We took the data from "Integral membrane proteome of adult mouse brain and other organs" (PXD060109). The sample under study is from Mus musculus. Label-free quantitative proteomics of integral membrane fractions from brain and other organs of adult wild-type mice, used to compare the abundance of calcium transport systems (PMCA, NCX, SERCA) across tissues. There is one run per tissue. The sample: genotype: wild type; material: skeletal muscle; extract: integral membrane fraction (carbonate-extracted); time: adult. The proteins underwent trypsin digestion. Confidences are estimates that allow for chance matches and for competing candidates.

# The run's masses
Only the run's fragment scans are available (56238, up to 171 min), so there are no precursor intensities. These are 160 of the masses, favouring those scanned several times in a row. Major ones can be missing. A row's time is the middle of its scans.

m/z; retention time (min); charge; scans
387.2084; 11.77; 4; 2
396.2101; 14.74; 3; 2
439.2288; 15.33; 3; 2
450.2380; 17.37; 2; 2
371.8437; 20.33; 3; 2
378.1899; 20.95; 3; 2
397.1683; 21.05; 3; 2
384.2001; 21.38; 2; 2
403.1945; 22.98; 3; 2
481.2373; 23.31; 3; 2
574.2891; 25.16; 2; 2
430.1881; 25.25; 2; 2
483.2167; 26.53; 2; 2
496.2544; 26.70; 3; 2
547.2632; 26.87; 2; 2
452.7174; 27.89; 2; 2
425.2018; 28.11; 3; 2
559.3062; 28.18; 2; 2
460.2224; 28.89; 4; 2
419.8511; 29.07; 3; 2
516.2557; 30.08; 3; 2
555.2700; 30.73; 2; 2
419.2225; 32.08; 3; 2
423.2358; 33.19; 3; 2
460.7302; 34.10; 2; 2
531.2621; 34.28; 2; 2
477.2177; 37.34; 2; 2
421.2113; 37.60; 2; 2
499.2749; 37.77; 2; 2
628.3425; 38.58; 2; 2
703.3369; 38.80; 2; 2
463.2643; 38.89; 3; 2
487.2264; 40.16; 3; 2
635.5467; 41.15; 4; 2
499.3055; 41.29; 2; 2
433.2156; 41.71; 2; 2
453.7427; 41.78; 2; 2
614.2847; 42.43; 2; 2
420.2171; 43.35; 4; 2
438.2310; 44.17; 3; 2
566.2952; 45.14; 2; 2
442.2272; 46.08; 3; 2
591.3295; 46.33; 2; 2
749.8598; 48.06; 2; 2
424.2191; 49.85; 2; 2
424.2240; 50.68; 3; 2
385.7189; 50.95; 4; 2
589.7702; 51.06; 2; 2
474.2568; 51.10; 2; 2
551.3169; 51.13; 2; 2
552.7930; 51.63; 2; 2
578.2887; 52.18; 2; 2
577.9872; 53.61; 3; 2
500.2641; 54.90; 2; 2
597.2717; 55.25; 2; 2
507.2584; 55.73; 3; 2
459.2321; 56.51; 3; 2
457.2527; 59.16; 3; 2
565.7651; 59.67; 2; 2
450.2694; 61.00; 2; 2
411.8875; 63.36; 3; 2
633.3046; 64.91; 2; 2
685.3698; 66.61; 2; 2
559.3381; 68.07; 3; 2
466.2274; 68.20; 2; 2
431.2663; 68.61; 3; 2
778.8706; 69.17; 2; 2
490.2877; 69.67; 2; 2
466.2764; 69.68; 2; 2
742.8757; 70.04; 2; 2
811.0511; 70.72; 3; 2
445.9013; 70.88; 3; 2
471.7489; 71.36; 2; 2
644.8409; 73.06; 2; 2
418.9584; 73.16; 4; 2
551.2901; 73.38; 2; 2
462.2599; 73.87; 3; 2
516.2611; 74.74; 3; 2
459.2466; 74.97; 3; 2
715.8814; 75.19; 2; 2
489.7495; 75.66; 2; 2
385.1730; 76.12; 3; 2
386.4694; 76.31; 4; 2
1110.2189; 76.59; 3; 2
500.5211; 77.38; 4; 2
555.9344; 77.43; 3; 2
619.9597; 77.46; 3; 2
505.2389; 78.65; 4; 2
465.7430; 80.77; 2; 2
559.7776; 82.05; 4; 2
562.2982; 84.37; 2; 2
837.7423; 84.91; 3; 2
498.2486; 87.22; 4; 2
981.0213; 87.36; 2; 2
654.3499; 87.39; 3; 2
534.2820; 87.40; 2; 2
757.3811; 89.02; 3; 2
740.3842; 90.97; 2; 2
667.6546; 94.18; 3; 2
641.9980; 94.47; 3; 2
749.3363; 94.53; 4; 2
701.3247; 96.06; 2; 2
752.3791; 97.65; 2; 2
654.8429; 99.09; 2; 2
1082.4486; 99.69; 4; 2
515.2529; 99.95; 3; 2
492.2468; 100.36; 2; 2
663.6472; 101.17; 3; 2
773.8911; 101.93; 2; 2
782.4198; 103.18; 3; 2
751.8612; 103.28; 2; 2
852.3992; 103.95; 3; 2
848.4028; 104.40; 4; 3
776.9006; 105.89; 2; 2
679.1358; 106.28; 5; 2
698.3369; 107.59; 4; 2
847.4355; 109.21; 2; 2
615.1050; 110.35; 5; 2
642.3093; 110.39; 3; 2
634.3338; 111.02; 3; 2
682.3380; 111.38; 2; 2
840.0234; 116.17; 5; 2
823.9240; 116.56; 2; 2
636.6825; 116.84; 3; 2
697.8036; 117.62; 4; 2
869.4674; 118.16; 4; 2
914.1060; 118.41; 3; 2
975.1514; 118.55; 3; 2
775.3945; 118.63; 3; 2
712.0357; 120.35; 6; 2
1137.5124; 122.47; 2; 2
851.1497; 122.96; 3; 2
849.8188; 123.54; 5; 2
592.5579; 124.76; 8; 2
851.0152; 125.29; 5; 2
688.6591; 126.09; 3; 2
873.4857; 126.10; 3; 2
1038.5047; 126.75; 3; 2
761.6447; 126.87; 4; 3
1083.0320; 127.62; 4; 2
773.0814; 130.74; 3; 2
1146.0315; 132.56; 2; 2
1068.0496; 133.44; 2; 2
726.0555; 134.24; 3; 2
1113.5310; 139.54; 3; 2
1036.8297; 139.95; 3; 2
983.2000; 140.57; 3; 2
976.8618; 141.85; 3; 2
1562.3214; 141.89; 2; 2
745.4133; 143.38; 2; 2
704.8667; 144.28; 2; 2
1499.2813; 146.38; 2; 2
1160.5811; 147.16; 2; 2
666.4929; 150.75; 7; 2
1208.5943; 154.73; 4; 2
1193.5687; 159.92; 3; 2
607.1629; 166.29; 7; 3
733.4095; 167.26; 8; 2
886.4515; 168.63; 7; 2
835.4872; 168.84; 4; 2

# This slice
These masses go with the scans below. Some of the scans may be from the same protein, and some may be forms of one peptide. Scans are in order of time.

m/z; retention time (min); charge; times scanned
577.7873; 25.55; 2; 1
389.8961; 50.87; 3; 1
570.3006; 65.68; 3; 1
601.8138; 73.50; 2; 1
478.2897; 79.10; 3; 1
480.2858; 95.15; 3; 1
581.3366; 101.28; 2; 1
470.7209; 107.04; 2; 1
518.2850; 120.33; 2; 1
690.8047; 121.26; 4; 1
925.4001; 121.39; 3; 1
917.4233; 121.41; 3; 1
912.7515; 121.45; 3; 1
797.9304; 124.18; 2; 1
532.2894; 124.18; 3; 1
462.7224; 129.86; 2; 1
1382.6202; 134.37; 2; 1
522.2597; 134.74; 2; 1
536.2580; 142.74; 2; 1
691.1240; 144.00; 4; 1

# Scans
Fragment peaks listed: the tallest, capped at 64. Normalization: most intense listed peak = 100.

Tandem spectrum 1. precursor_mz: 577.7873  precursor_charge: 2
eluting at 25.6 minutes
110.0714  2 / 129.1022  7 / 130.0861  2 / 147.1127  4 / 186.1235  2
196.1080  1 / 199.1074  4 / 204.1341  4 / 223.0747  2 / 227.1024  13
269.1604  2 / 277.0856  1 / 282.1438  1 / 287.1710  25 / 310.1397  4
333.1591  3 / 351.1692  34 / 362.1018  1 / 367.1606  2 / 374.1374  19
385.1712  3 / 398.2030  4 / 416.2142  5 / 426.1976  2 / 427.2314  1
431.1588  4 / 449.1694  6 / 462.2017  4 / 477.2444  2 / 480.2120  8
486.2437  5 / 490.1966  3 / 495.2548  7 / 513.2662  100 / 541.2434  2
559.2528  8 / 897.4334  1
Candidate: K(fo)TSTQEYAAK
Est. probability: 30%
Runners-up: KT(fo)STQEYAAK (5%)
The site of the modification is ambiguous.
Protein: Calcium/calmodulin-dependent protein kinase type II subunit gamma (Camk2g, Q923T9), if the peptide is right
Peak annotations (first sequence): 129.1022 = a1, 147.1127 = y1, 130.0861 = y1-17, 897.4334 = y8, 282.1438 = y5-18^2

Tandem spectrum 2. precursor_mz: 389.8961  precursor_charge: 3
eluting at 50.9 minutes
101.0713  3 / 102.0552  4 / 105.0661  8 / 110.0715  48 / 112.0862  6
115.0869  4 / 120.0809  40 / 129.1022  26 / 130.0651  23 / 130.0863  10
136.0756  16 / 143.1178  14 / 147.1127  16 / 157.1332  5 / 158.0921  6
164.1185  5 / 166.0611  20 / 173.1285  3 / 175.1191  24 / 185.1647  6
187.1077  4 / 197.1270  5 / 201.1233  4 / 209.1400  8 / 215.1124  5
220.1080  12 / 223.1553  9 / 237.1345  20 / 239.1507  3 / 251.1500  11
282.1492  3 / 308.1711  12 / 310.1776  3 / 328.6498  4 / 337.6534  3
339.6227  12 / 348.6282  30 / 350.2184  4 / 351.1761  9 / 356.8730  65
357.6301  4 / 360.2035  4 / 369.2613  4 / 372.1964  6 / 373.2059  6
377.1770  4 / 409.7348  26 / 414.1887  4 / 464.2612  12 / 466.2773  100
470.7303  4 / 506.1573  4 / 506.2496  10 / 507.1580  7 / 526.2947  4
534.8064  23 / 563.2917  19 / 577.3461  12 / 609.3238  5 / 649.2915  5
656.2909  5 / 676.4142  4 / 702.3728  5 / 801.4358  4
Candidate: VHLVRPGSFR
Est. probability: 99%
Protein: GH3 domain-containing protein (Ghdc, Q99J23)
Peak annotations: 466.2773 = y8^2, 356.8730 = y9^3, 110.0715 = imm(H), 120.0809 = imm(F), 409.7348 = y7^2, 175.1191 = y1, 534.8064 = y9^2, 237.1345 = b2, 563.2917 = y5, 251.1500 = int(HL), 223.1553 = int(HL-28), 209.1400 = a2, 112.0862 = imm(R-17), 158.0921 = y1-17, 702.3728 = y6-17, 369.2613 = int(LVR), 526.2947 = y9-17^2, 360.2035 = y6^2, 801.4358 = y7-17, 350.2184 = b3, 282.1492 = y5^2

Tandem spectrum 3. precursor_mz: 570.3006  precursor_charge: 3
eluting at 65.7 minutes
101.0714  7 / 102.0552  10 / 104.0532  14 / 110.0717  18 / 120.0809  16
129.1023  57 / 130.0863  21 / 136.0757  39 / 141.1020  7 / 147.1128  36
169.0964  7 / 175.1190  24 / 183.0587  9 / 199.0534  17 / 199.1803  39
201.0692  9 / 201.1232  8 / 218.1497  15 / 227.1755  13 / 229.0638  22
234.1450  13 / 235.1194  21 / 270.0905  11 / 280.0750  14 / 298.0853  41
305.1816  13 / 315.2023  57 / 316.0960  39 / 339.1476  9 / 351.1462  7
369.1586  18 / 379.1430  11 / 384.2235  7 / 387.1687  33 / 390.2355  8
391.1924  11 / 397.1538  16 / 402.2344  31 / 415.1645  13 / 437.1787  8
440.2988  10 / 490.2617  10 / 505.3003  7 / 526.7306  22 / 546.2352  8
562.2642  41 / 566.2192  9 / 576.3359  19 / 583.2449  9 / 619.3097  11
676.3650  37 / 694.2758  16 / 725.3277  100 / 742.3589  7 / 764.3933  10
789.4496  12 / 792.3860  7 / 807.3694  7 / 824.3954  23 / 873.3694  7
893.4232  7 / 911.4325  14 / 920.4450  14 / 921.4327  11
Candidate: ILPHSDEQLGNSLASK
Est. probability: 99%
Protein: Patatin-like phospholipase domain-containing protein 7 (Pnpla7, A2AJ88)
Peak annotations: 129.1023 = y1-18, 199.1803 = a2, 676.3650 = y7, 147.1128 = y1, 130.0863 = y1-17, 110.0717 = imm(H), 694.2758 = int(PHSDEQ), 920.4450 = b8, 227.1755 = b2, 305.1816 = y3, 234.1450 = y2, 789.4496 = y8, 764.3933 = a7, 102.0552 = imm(E), 566.2192 = int(PHSDE), 437.1787 = int(PHSD), 201.1232 = y4-17^2, 792.3860 = b7, 101.0714 = imm(Q), 505.3003 = y5

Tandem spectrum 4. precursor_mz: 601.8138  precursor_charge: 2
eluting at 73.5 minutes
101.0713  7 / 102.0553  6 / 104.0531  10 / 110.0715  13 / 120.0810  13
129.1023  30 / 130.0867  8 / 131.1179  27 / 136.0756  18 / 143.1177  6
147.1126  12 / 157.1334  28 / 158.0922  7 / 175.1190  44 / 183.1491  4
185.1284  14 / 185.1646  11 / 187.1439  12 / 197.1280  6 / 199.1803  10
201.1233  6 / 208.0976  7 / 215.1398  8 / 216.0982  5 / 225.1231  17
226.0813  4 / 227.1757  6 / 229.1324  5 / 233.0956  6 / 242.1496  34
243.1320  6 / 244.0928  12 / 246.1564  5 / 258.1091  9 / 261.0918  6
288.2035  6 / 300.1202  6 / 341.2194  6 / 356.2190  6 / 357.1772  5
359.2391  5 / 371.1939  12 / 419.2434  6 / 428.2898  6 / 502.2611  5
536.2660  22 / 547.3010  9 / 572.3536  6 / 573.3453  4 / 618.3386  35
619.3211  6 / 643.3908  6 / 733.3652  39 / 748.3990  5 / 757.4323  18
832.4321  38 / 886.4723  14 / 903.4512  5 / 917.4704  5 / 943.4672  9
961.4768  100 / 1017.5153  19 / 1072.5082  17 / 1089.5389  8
Candidate: IQEVDAQMLR
Est. probability: 99%
Protein: Cytochrome b-c1 complex subunit 1, mitochondrial (Uqcrc1, Q9CZ13)
Peak annotations: 961.4768 = y8, 175.1190 = y1, 733.3652 = y6, 832.4321 = y7, 618.3386 = y5, 242.1496 = b2, 536.2660 = y9-18^2, 1072.5082 = y9-17, 225.1231 = b2-17, 371.1939 = b3, 104.0531 = imm(M), 547.3010 = y4, 943.4672 = y8-18, 258.1091 = int(QE), 1089.5389 = y9, 101.0713 = imm(Q), 158.0922 = y1-17, 102.0553 = imm(E), 288.2035 = y2, 419.2434 = y3, 357.1772 = int(QEV)

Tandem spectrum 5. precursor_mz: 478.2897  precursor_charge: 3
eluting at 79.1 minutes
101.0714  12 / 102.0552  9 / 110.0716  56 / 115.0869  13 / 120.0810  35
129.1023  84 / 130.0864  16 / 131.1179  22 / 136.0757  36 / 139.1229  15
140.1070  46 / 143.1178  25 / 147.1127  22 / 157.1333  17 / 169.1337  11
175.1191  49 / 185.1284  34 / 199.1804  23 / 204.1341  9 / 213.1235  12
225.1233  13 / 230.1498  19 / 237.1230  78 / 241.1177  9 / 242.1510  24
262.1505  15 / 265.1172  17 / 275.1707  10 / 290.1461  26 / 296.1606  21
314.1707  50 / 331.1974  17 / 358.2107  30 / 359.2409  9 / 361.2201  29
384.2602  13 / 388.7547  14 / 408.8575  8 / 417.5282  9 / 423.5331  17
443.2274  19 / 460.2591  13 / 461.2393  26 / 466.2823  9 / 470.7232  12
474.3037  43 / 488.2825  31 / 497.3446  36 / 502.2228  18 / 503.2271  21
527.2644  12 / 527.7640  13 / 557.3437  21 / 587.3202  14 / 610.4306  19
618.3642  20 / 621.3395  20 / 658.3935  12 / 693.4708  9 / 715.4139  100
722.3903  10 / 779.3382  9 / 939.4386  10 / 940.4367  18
Candidate: LK(me)GAILTTM(ox)LVSR
Est. probability: 85%
Protein: Calcium/calmodulin-dependent protein kinase type II subunit gamma (Camk2g, Q923T9)
Peak annotations: 175.1191 = y1, 474.3037 = y4, 497.3446 = b5, 361.2201 = y3, 557.3437 = y5-64, 621.3395 = y5, 610.4306 = b6, 262.1505 = y2, 384.2602 = b4, 658.3935 = y6-64, 722.3903 = y6, 693.4708 = b7-18

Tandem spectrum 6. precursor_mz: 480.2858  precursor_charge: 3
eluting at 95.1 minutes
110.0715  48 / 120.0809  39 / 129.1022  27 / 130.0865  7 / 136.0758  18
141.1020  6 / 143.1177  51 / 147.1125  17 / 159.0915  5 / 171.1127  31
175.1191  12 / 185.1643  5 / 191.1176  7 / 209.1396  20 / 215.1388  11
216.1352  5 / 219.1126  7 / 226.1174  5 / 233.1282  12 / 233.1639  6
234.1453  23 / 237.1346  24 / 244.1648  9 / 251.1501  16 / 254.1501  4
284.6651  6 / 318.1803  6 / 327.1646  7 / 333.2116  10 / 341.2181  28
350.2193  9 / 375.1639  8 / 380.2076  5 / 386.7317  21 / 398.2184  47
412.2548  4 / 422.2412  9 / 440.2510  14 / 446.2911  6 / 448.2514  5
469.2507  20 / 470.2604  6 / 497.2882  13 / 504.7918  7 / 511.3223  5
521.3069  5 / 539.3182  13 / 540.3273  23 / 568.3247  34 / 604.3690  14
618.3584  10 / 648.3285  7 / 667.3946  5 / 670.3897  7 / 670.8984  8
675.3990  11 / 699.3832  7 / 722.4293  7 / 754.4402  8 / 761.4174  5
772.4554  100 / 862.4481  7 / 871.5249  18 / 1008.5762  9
Candidate: VAFLHVPAGTLVSK
Est. probability: 99%
Protein: Patatin-like phospholipase domain-containing protein 7 (Pnpla7, A2AJ88)
Peak annotations: 772.4554 = y8, 143.1177 = a2, 110.0715 = imm(H), 398.2184 = int(FLH), 120.0809 = imm(F), 568.3247 = b5, 171.1127 = b2, 129.1022 = y1-18, 237.1346 = int(HV), 234.1453 = y2, 540.3273 = a5, 386.7317 = y8^2, 209.1396 = int(HV-28), 871.5249 = y9, 147.1125 = y1, 251.1501 = int(LH), 440.2510 = int(PAGTL), 604.3690 = y6, 539.3182 = int(PAGTLV), 497.2882 = int(FLHV), 215.1388 = y4-17^2, 675.3990 = y7, 333.2116 = y3, 350.2193 = int(LHV), 1008.5762 = y10, 754.4402 = y8-18, 130.0865 = y1-17, 504.7918 = y10^2, 219.1126 = int(AF), 670.3897 = y13^2, 327.1646 = int(PAGT), 191.1176 = int(AF-28), 318.1803 = b3, 284.6651 = b5^2, 446.2911 = y4, 216.1352 = y2-18, 226.1174 = int(PAG), 667.3946 = b6

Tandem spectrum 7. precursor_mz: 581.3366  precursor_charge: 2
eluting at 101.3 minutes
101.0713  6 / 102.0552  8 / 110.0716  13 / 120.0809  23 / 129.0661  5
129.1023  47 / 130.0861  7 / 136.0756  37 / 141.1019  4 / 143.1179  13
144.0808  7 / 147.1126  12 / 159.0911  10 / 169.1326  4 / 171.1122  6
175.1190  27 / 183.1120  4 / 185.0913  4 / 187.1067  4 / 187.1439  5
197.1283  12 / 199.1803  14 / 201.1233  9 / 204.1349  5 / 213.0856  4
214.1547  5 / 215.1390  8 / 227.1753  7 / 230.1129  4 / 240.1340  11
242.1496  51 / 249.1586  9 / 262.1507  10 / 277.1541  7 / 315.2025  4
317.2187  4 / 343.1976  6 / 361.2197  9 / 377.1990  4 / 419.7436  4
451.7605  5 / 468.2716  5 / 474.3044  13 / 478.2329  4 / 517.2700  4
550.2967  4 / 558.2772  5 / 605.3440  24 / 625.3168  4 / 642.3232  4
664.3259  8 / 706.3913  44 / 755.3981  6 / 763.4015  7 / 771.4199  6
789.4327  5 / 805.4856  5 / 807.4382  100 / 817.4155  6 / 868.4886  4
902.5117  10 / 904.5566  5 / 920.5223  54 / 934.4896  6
Relative to scan 5, this peptide measures about 271.19 Da lighter. The peaks in common include that scan's y1, y2, y3 and y4.
Candidate: GAILTTMLVSR
Est. probability: 99%
Protein: Calcium/calmodulin-dependent protein kinase type II subunit gamma (Camk2g, Q923T9)
Peak annotations: 807.4382 = y7, 920.5223 = y8, 242.1496 = b3, 706.3913 = y6, 175.1190 = y1, 605.3440 = y5, 199.1803 = int(IL-28), 474.3044 = y4, 197.1283 = int(LT-18), 262.1507 = y2, 902.5117 = y8-18, 361.2197 = y3, 215.1390 = int(LT), 227.1753 = int(IL), 101.0713 = a2, 451.7605 = y8-18^2, 214.1547 = a3, 789.4327 = y7-18, 129.0661 = b2, 187.1439 = int(LT-28), 187.1067 = int(VS)

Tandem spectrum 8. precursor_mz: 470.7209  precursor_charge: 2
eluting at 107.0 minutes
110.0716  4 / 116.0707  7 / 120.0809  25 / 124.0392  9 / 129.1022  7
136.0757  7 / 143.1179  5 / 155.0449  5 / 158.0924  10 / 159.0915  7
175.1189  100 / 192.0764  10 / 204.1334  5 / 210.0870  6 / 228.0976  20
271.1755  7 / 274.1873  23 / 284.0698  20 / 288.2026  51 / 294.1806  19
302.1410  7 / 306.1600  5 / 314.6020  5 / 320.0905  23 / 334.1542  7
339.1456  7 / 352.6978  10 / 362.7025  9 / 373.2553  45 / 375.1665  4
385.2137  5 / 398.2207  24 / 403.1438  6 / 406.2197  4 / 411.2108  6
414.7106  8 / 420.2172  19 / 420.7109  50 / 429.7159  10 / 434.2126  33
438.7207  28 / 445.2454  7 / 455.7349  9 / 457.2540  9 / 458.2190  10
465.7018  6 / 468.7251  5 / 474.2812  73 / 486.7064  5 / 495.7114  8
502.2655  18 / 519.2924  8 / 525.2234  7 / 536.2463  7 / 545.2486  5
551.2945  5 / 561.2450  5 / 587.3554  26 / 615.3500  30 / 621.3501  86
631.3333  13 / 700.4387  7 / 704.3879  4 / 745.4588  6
Candidate: (fo)-SGM(ox)FWLR
Est. probability: 90%
Protein: Cytochrome b-c1 complex subunit 1, mitochondrial (Uqcrc1, Q9CZ13)
Peak annotations: 175.1189 = y1, 621.3501 = y4, 474.2812 = y3, 288.2026 = y2, 438.7207 = parent-64^2, 120.0809 = imm(F), 320.0905 = b3, 158.0924 = y1-17, 457.2540 = y3-17, 271.1755 = y2-17, 159.0915 = imm(W), 155.0449 = b2-18, 704.3879 = y5-64

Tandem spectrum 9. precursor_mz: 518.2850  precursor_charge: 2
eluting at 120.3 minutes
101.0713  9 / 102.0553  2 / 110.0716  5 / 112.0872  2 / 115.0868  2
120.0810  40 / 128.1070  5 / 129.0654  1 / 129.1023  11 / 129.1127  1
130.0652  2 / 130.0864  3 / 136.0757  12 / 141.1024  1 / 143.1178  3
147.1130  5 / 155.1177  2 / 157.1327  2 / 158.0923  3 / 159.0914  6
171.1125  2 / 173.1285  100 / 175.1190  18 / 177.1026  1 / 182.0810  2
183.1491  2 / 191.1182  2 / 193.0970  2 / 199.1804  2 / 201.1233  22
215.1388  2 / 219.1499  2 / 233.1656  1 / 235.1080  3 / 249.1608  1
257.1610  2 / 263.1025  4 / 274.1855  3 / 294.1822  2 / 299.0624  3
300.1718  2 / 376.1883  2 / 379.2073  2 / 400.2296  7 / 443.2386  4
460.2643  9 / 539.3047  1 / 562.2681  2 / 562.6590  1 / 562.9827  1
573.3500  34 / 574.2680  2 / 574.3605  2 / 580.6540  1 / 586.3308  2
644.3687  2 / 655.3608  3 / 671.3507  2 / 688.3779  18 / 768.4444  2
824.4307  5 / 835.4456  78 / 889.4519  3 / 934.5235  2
Candidate: TVFDIWVR
Est. probability: 99%
Protein: Patatin-like phospholipase domain-containing protein 7 (Pnpla7, A2AJ88)
Peak annotations: 173.1285 = a2, 835.4456 = y6, 120.0810 = imm(F), 573.3500 = y4, 201.1233 = b2, 688.3779 = y5, 175.1190 = y1, 460.2643 = y3, 159.0914 = imm(W), 263.1025 = int(FD), 443.2386 = y3-17, 235.1080 = int(FD-28), 274.1855 = y2, 158.0923 = y1-17, 376.1883 = int(FDI), 257.1610 = y2-17, 112.0872 = imm(R-17), 562.2681 = int(FDIW), 671.3507 = y5-17, 300.1718 = int(IW), 129.1127 = imm(R)

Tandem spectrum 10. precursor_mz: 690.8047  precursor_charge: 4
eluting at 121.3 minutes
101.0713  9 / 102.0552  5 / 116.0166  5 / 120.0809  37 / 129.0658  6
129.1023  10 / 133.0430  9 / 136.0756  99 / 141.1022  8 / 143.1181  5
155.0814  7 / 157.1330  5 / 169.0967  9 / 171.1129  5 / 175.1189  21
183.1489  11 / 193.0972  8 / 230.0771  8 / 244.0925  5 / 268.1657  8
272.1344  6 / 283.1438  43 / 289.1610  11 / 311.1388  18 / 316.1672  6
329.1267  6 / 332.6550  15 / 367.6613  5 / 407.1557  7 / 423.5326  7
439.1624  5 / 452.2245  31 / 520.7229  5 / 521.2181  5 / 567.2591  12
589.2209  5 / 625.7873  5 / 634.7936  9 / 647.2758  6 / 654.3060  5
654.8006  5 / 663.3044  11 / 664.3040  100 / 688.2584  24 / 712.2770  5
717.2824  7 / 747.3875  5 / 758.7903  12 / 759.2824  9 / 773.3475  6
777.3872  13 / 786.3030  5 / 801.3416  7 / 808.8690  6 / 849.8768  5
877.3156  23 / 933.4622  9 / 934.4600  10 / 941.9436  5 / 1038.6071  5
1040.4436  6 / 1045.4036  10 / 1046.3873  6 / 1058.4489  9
Candidate: YFYDQC(cam)PAVAGYGPIEQLPDYNR, carrying an aluminium ion in place of three protons (+23.958 Da) at an undetermined site
Est. probability: 90%
Protein: Cytochrome b-c1 complex subunit 1, mitochondrial (Uqcrc1, Q9CZ13)
Peak annotations: 664.3040 = y5, 136.0756 = imm(Y), 283.1438 = a2, 120.0809 = imm(F), 452.2245 = y3, 877.3156 = b6, 175.1189 = y1, 311.1388 = b2, 332.6550 = y5^2, 777.3872 = y6, 289.1610 = y2, 663.3044 = y11^2, 1045.4036 = b8, 634.7936 = y10^2, 169.0967 = int(PA), 1058.4489 = y8, 101.0713 = imm(Q), 133.0430 = imm(C(cam)), 141.1022 = int(PA-28), 268.1657 = int(PAV), 717.2824 = b5, 407.1557 = int(YDQ), 155.0814 = int(GP), 129.0658 = int(AG), 272.1344 = y2-17, 647.2758 = y5-17, 329.1267 = int(C(cam)PA), 808.8690 = y14^2, 1040.4436 = y8-18, 773.3475 = y13^2, 244.0925 = int(DQ), 521.2181 = y8-17^2, 589.2209 = b4, 625.7873 = y10-18^2, 654.3060 = y11-18^2, 143.1181 = int(AV-28), 171.1129 = int(AV), 520.7229 = y8-18^2

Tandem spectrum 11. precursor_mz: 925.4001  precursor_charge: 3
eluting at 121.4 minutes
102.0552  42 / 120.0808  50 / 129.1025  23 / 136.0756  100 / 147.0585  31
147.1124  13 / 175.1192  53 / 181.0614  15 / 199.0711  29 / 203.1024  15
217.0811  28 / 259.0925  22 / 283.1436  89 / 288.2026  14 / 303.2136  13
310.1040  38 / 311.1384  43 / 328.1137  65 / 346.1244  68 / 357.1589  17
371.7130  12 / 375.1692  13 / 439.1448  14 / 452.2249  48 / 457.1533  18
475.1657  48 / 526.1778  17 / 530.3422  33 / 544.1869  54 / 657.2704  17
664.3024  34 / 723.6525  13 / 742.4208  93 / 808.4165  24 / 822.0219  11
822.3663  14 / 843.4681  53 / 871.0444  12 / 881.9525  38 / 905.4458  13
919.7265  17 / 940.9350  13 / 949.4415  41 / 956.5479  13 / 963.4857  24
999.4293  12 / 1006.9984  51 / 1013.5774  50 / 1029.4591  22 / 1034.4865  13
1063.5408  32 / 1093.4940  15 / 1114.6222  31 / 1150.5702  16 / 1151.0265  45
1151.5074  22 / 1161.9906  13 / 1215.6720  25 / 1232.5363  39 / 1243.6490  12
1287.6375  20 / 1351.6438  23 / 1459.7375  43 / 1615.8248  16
Candidate: not identified

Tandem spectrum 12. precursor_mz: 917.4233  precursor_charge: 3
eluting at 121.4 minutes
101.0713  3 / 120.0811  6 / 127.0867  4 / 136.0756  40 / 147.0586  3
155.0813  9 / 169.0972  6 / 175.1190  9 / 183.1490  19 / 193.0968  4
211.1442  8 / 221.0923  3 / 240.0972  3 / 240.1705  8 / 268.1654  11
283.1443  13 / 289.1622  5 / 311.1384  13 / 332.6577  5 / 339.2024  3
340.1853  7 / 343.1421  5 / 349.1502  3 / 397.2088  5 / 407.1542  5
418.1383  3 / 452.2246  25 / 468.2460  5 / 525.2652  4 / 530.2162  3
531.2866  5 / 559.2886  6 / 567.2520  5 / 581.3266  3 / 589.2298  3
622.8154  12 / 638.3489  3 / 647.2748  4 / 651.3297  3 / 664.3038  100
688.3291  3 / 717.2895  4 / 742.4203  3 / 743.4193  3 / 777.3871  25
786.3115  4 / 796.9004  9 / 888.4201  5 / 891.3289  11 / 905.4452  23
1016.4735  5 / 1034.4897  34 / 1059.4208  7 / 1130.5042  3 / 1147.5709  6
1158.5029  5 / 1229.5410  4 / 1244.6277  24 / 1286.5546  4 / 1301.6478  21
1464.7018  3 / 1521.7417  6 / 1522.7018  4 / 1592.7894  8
Compared with scan 10, the neutral mass is about 9.94 Da lighter. Shared peaks include that scan's b4, b5, y1, y2, y3, y5, y5^2 and y6.
Candidate: YFYDQC(pam)PAVAGYGPIEQLPDYNR
Est. probability: 90%
Protein: Cytochrome b-c1 complex subunit 1, mitochondrial (Uqcrc1, Q9CZ13)
Peak annotations: 664.3038 = y5, 136.0756 = imm(Y), 1034.4897 = y8, 777.3871 = y6, 452.2246 = y3, 1244.6277 = y10, 905.4452 = y7, 1301.6478 = y11, 183.1490 = int(PI-28), 283.1443 = a2, 311.1384 = b2, 622.8154 = y10^2, 268.1654 = int(PAV), 891.3289 = b6, 796.9004 = y14^2, 175.1190 = y1, 155.0813 = int(GP), 211.1442 = int(PI), 1592.7894 = y14, 1059.4208 = b8, 340.1853 = int(PIE), 120.0811 = imm(F), 1147.5709 = y9, 169.0972 = int(PA), 1521.7417 = y13, 559.2886 = int(PAVAGY), 1016.4735 = y8-18, 468.2460 = int(PIEQ), 397.2088 = int(GPIE), 1158.5029 = b9, 289.1622 = y2, 407.1542 = int(YDQ), 888.4201 = y7-17, 332.6577 = y5^2, 567.2520 = y4, 343.1421 = int(C(pam)PA), 127.0867 = int(GP-28), 647.2748 = y5-17, 1229.5410 = b10, 717.2895 = b5, 1286.5546 = b11, 193.0968 = int(GY-28), 589.2298 = b4, 418.1383 = int(DQC(pam)), 1464.7018 = y12, 339.2024 = int(QLP), 101.0713 = imm(Q), 651.3297 = y11^2, 349.1502 = int(AGYG), 581.3266 = int(PIEQL), 1130.5042 = y20-17^2, 221.0923 = int(GY)

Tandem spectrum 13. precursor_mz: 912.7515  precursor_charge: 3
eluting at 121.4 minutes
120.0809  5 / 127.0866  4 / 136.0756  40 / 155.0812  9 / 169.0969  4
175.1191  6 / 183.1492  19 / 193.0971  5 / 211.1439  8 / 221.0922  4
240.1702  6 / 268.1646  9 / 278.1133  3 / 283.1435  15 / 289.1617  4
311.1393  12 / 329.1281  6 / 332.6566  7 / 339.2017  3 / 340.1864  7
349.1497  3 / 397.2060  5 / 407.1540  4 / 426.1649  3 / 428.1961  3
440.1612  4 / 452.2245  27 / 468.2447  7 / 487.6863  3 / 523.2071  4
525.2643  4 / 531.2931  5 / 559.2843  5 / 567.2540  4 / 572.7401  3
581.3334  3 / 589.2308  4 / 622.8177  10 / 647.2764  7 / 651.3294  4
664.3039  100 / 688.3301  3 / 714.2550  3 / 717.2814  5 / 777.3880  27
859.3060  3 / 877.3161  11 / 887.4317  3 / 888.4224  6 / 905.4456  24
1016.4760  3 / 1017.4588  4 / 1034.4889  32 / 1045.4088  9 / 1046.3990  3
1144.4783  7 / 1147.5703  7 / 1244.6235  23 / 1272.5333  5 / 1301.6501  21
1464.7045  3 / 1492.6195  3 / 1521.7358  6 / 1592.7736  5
Compared with scan 12, the neutral mass is about 14.02 Da lighter. Recurring here: scan 12's y9, y10, y10^2, y11, y11^2, y12, y13 and y14. Shifted by that mass: that scan's b6 to 877.3161, b8 to 1045.4088, b9 to 1144.4783, b11 to 1272.5333.
Candidate: YFYDQC(cam)PAVAGYGPIEQLPDYNR
Est. probability: 99%
Protein: Cytochrome b-c1 complex subunit 1, mitochondrial (Uqcrc1, Q9CZ13)
Peak annotations: 664.3039 = y5, 136.0756 = imm(Y), 1034.4889 = y8, 777.3880 = y6, 452.2245 = y3, 905.4456 = y7, 1244.6235 = y10, 1301.6501 = y11, 183.1492 = int(PI-28), 283.1435 = a2, 311.1393 = b2, 877.3161 = b6, 622.8177 = y10^2, 1045.4088 = b8, 268.1646 = int(PAV), 155.0812 = int(GP), 211.1439 = int(PI), 647.2764 = y5-17, 332.6566 = y5^2, 468.2447 = int(PIEQ), 340.1864 = int(PIE), 1147.5703 = y9, 1144.4783 = b9, 888.4224 = y7-17, 1521.7358 = y13, 175.1191 = y1, 329.1281 = int(C(cam)PA), 193.0971 = int(GY-28), 717.2814 = b5, 397.2060 = int(GPIE), 1272.5333 = b11, 1592.7736 = y14, 559.2843 = int(PAVAGY), 120.0809 = imm(F), 169.0969 = int(PA), 289.1617 = y2, 651.3294 = y11^2, 567.2540 = y4, 127.0866 = int(GP-28), 1017.4588 = y8-17, 589.2308 = b4, 407.1540 = int(YDQ), 221.0922 = int(GY), 428.1961 = int(C(cam)PAV), 1016.4760 = y8-18, 1464.7045 = y12, 887.4317 = y7-18, 278.1133 = int(YN), 349.1497 = int(AGYG), 859.3060 = b6-18, 1492.6195 = b13, 426.1649 = int(FYD), 581.3334 = int(PIEQL), 339.2017 = int(QLP)

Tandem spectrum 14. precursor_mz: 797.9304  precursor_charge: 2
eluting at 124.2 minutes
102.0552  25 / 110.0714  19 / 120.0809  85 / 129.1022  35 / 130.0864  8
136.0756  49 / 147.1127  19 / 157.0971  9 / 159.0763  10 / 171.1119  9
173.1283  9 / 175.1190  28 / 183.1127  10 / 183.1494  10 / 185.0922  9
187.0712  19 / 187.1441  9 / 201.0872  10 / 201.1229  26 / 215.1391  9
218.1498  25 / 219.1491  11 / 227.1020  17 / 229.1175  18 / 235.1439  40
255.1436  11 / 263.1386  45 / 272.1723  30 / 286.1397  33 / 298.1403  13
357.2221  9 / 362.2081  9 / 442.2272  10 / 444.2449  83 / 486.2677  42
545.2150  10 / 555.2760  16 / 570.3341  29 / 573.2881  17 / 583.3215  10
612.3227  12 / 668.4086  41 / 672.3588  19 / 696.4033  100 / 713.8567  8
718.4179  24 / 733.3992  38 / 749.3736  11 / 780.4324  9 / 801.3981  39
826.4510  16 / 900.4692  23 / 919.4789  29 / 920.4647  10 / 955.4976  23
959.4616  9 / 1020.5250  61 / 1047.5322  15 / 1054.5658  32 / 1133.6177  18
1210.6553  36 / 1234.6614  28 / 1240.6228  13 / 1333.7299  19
Candidate: GDLVGVVETLTHQAR
Est. probability: 90%
Protein: Patatin-like phospholipase domain-containing protein 7 (Pnpla7, A2AJ88)
Peak annotations: 1210.6553 = y11, 286.1397 = b3, 1054.5658 = y9, 175.1190 = y1, 102.0552 = imm(E), 955.4976 = y8, 110.0714 = imm(H), 826.4510 = y7, 612.3227 = y5, 442.2272 = b5

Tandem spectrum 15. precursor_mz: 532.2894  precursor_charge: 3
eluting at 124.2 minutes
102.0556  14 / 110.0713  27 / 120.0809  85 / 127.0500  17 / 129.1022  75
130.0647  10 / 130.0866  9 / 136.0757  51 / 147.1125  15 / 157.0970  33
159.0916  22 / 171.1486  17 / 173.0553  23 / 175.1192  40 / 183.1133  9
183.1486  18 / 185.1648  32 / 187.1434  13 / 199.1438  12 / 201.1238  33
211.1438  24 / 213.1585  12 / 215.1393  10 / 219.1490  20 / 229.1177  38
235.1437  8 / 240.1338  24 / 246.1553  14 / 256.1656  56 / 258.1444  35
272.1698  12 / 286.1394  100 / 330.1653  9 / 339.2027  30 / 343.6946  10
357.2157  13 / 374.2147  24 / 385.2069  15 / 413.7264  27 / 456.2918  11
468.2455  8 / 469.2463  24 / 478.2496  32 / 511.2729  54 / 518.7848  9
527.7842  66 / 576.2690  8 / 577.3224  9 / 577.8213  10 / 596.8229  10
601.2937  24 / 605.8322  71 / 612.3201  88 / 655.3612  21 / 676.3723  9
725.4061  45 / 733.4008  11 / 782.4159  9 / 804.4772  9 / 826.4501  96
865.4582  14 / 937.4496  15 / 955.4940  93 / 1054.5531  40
Same neutral mass as scan 14, in a different charge state and at about the same time. Recurring here: that scan's b3, y1, y5, y7, y8 and y9.
Candidate: GDLVGVVETLTHQAR
Est. probability: 99%
Protein: Patatin-like phospholipase domain-containing protein 7 (Pnpla7, A2AJ88)
Peak annotations: 286.1394 = b3, 826.4501 = y7, 955.4940 = y8, 612.3201 = y5, 129.1022 = int(VG-28), 605.8322 = y11^2, 527.7842 = y9^2, 256.1656 = int(VGV), 511.2729 = y4, 725.4061 = y6, 1054.5531 = y9, 175.1192 = y1, 229.1177 = int(DL), 258.1444 = a3, 157.0970 = int(VG), 201.1238 = int(DL-28), 185.1648 = int(LV-28), 478.2496 = y8^2, 110.0713 = imm(H), 413.7264 = y7^2, 469.2463 = y8-18^2, 374.2147 = y3, 173.0553 = b2, 655.3612 = y12^2, 171.1486 = int(VV-28), 385.2069 = b4, 246.1553 = y2, 102.0556 = imm(E), 187.1434 = int(TL-28), 213.1585 = int(LV), 199.1438 = int(VV), 596.8229 = y11-18^2, 577.8213 = y10^2+i, 215.1393 = int(TL), 330.1653 = int(VET), 518.7848 = y9-18^2, 577.3224 = y10^2

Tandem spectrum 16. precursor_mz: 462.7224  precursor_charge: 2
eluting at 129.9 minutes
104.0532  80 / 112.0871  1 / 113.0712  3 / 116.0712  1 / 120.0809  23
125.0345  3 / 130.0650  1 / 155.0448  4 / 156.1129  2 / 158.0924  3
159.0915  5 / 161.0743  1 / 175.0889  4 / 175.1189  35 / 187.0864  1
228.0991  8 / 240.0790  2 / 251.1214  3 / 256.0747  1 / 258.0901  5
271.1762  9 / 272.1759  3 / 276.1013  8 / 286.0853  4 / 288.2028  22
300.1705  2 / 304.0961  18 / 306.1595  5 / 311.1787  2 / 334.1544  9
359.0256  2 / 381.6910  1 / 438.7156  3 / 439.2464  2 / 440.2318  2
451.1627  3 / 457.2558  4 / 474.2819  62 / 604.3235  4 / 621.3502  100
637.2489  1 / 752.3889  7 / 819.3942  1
Against scan 8, the neutral mass is about 16.00 Da lighter. The peaks in common include that scan's y1, y2, y3 and y4. Moved by the same mass: scan 8's b3 to 304.0961.
Candidate: (fo)-SGMFWLR
Est. probability: 90%
Protein: Cytochrome b-c1 complex subunit 1, mitochondrial (Uqcrc1, Q9CZ13)
Peak annotations: 621.3502 = y4, 104.0532 = imm(M), 474.2819 = y3, 175.1189 = y1, 120.0809 = imm(F), 288.2028 = y2, 304.0961 = b3, 271.1762 = y2-17, 334.1544 = int(FW), 276.1013 = a3, 752.3889 = y5, 159.0915 = imm(W), 306.1595 = int(FW-28), 155.0448 = b2-18, 457.2558 = y3-17, 604.3235 = y4-17, 286.0853 = b3-18, 158.0924 = y1-17, 272.1759 = int(WL-28), 451.1627 = b4, 311.1787 = y4^2, 300.1705 = int(WL), 637.2489 = b5, 112.0871 = imm(R-17)

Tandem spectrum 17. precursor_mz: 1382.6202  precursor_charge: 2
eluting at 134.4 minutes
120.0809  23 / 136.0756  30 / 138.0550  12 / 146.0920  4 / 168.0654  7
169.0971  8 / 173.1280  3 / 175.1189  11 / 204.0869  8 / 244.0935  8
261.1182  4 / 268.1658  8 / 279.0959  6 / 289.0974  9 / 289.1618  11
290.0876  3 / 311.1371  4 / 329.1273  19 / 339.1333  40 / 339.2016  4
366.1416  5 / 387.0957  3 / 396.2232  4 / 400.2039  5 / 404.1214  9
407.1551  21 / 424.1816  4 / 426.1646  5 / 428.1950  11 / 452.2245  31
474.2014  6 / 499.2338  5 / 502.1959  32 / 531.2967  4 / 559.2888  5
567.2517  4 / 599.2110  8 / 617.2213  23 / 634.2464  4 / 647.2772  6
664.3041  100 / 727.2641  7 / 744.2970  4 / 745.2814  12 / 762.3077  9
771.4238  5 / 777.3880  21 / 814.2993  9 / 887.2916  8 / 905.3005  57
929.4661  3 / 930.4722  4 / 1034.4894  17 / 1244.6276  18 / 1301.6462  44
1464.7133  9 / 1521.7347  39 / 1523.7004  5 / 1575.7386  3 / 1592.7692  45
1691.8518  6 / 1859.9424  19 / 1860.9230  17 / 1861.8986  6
Compared with scan 13, this peptide measures about 27.99 Da heavier. The peaks in common include that scan's y5, y6, y8, y10, y11, y12, y13 and y14. Moved by the same mass: that scan's b2 to 339.1333, b4 to 617.2213, b5 to 745.2814.
Candidate: (fo)-YFYDQC(cam)PAVAGYGPIEQLPDYNR
Est. probability: 85%
Protein: Cytochrome b-c1 complex subunit 1, mitochondrial (Uqcrc1, Q9CZ13)
Peak annotations: 664.3041 = y5, 1592.7692 = y14, 1301.6462 = y11, 339.1333 = b2, 1521.7347 = y13, 502.1959 = b3, 452.2245 = y3, 136.0756 = imm(Y), 120.0809 = imm(F), 617.2213 = b4, 407.1551 = int(YDQ), 777.3880 = y6, 329.1273 = int(C(cam)PA), 1859.9424 = y17, 1244.6276 = y10, 1034.4894 = y8, 745.2814 = b5, 175.1189 = y1, 289.1618 = y2, 428.1950 = int(C(cam)PAV), 1464.7133 = y12, 289.0974 = int(QC(cam)), 404.1214 = int(DQC(cam)), 244.0935 = int(DQ), 268.1658 = int(PAV), 169.0971 = int(PA), 599.2110 = b4-18, 474.2014 = a3, 1691.8518 = y15, 647.2772 = y5-17, 279.0959 = int(YD), 426.1646 = int(FYD), 559.2888 = int(PAVAGY), 567.2517 = y4, 339.2016 = int(QLP), 930.4722 = y17^2, 396.2232 = int(PAVAG), 311.1371 = a2, 1575.7386 = y14-17

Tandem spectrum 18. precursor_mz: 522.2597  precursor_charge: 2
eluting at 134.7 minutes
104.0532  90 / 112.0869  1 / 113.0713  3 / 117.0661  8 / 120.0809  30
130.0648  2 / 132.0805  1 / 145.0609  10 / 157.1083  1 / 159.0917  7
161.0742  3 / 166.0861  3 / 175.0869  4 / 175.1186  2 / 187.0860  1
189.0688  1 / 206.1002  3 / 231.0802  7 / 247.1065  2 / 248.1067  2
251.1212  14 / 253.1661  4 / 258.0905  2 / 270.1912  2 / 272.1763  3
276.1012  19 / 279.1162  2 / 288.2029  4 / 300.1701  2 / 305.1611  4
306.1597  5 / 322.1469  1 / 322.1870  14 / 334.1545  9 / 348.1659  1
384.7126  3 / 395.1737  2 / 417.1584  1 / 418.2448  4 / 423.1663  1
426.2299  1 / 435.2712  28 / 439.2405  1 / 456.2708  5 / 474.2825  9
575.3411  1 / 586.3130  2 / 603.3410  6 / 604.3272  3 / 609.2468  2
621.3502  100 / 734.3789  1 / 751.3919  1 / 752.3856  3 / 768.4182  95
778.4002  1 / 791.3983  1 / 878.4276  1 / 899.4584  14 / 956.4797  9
Candidate: SGMFWLRF
Est. probability: 99%
Protein: Cytochrome b-c1 complex subunit 1, mitochondrial (Uqcrc1, Q9CZ13)
Peak annotations: 621.3502 = y4, 768.4182 = y5, 104.0532 = imm(M), 120.0809 = imm(F), 435.2712 = y3, 276.1012 = b3, 251.1212 = int(MF-28), 322.1870 = y2, 899.4584 = y6, 145.0609 = b2, 956.4797 = y7, 334.1545 = int(FW), 117.0661 = a2, 159.0917 = imm(W), 603.3410 = y4-18, 306.1597 = int(FW-28), 456.2708 = int(WLR), 305.1611 = y2-17, 418.2448 = y3-17, 604.3272 = y4-17, 161.0742 = int(GM-28), 384.7126 = y5^2, 272.1763 = int(WL-28), 166.0861 = y1, 279.1162 = int(MF), 395.1737 = a4, 258.0905 = b3-18, 248.1067 = a3, 270.1912 = int(LR), 300.1701 = int(WL), 609.2468 = b5, 751.3919 = y5-17, 878.4276 = b7, 112.0869 = imm(R-17), 189.0688 = int(GM), 423.1663 = b4

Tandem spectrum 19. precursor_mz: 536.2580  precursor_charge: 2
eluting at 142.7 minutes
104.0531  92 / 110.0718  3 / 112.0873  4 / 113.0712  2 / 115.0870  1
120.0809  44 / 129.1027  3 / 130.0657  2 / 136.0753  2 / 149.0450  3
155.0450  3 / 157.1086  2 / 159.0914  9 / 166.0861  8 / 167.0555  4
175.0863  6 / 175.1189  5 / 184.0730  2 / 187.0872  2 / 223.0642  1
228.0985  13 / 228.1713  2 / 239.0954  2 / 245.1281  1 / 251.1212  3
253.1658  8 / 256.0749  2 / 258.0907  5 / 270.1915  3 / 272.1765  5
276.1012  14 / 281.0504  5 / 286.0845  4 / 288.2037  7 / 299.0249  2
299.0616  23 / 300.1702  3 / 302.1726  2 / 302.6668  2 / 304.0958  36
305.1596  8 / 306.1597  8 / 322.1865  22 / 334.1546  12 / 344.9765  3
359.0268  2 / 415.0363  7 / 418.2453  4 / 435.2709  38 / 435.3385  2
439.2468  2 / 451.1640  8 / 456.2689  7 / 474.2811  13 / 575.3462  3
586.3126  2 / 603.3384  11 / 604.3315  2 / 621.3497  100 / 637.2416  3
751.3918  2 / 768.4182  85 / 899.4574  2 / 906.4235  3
Compared with scan 18, the neutral mass is about 28.00 Da heavier. Shared peaks include scan 18's y1, y2, y3, y4, y5 and y6. Shifted by that mass: that scan's b3 to 304.0958, b4 to 451.1640, b5 to 637.2416, b7 to 906.4235.
Candidate: (fo)-SGMFWLRF
Est. probability: 90%
Protein: Cytochrome b-c1 complex subunit 1, mitochondrial (Uqcrc1, Q9CZ13)
Peak annotations: 621.3497 = y4, 104.0531 = imm(M), 768.4182 = y5, 120.0809 = imm(F), 435.2709 = y3, 304.0958 = b3, 322.1865 = y2, 276.1012 = a3, 334.1546 = int(FW), 603.3384 = y4-18, 159.0914 = imm(W), 166.0861 = y1, 306.1597 = int(FW-28), 305.1596 = y2-17, 451.1640 = b4, 456.2689 = int(WLR), 272.1765 = int(WL-28), 286.0845 = b3-18, 112.0873 = imm(R-17), 418.2453 = y3-17, 270.1915 = int(LR), 906.4235 = b7, 155.0450 = b2-18, 637.2416 = b5, 300.1702 = int(WL), 899.4574 = y6, 302.6668 = y4-17^2, 751.3918 = y5-17

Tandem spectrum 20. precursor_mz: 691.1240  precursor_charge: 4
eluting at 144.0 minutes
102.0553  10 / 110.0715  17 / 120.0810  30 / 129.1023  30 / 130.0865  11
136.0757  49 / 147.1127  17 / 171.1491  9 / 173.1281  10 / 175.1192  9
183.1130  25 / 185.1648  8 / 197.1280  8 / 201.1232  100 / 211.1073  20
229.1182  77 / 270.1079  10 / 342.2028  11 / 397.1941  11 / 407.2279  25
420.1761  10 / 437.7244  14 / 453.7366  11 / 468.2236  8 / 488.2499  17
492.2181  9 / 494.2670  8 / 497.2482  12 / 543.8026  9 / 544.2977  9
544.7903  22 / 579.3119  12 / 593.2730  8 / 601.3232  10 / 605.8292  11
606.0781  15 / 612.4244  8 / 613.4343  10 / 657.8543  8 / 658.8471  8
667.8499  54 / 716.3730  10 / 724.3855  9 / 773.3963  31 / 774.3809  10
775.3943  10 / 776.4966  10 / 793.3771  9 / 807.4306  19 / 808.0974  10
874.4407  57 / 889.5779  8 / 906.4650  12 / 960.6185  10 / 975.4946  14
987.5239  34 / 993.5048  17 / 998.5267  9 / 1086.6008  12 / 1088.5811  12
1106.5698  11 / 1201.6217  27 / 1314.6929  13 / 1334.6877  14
Candidate: EVLPGDSVHSLLSILDVITGHTAPYK
Est. probability: 99%
Protein: Patatin-like phospholipase domain-containing protein 7 (Pnpla7, A2AJ88)
Peak annotations: 201.1232 = a2, 229.1182 = b2, 874.4407 = y8, 667.8499 = b13^2, 136.0757 = imm(Y), 987.5239 = y9, 773.3963 = y7, 129.1023 = y1-18, 1201.6217 = y11, 407.2279 = y3, 211.1073 = b2-18, 807.4306 = y23^3, 110.0715 = imm(H), 147.1127 = y1, 606.0781 = y23^4+i, 1334.6877 = b13, 437.7244 = y8^2, 1314.6929 = y12, 1086.6008 = y10, 579.3119 = y5, 342.2028 = b3, 130.0865 = y1-17, 605.8292 = y23^4, 716.3730 = y6, 102.0553 = a1, 270.1079 = int(PGD), 724.3855 = b14^2, 543.8026 = y10^2, 658.8471 = b13-18^2, 494.2670 = y9^2, 657.8543 = y12^2

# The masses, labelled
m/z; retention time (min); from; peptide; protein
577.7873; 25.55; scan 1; K(fo)TSTQEYAAK (only a guess); Camk2g, if the peptide is right
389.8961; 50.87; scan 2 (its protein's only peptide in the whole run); VHLVRPGSFR; Ghdc (rests on one peptide)
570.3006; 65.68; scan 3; ILPHSDEQLGNSLASK; Pnpla7
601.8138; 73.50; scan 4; IQEVDAQMLR; Uqcrc1
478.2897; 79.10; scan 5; LK(me)GAILTTM(ox)LVSR; Camk2g
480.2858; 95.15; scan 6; VAFLHVPAGTLVSK; Pnpla7
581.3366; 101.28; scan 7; GAILTTMLVSR; Camk2g
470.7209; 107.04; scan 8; (fo)-SGM(ox)FWLR; Uqcrc1
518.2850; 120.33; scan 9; TVFDIWVR; Pnpla7
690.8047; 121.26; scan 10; YFYDQC(cam)PAVAGYGPIEQLPDYNR with an aluminium ion in place of three protons (+23.958 Da); the site is not settled; Uqcrc1
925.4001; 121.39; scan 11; unassigned; -
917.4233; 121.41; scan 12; YFYDQC(pam)PAVAGYGPIEQLPDYNR; Uqcrc1
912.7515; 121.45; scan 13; YFYDQC(cam)PAVAGYGPIEQLPDYNR; Uqcrc1
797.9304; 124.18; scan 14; GDLVGVVETLTHQAR; Pnpla7
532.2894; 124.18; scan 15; GDLVGVVETLTHQAR; Pnpla7
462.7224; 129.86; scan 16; (fo)-SGMFWLR; Uqcrc1
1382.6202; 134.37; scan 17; (fo)-YFYDQC(cam)PAVAGYGPIEQLPDYNR; Uqcrc1
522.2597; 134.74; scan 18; SGMFWLRF; Uqcrc1
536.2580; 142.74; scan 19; (fo)-SGMFWLRF; Uqcrc1
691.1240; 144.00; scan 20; EVLPGDSVHSLLSILDVITGHTAPYK; Pnpla7

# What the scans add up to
- Scans 3, 6, 9, 14, 15 and 20: 5 peptides of Patatin-like phospholipase domain-containing protein 7 (Pnpla7, A2AJ88). These scans cover residues 231-256, 425-440, 497-510, 663-677 and 1221-1228 of its 1352 residues.
- Scans 4, 8, 10, 12, 13, 16, 17, 18 and 19: 4 peptides of Cytochrome b-c1 complex subunit 1, mitochondrial (Uqcrc1, Q9CZ13). These scans cover residues 433-442, 448-470 and 473-480 of its 480 residues.
- Scans 5 and 7: 2 peptides of Calcium/calmodulin-dependent protein kinase type II subunit gamma (Camk2g, Q923T9). These scans cover residues 300-312 of its 529 residues. Scan 1 may belong here too.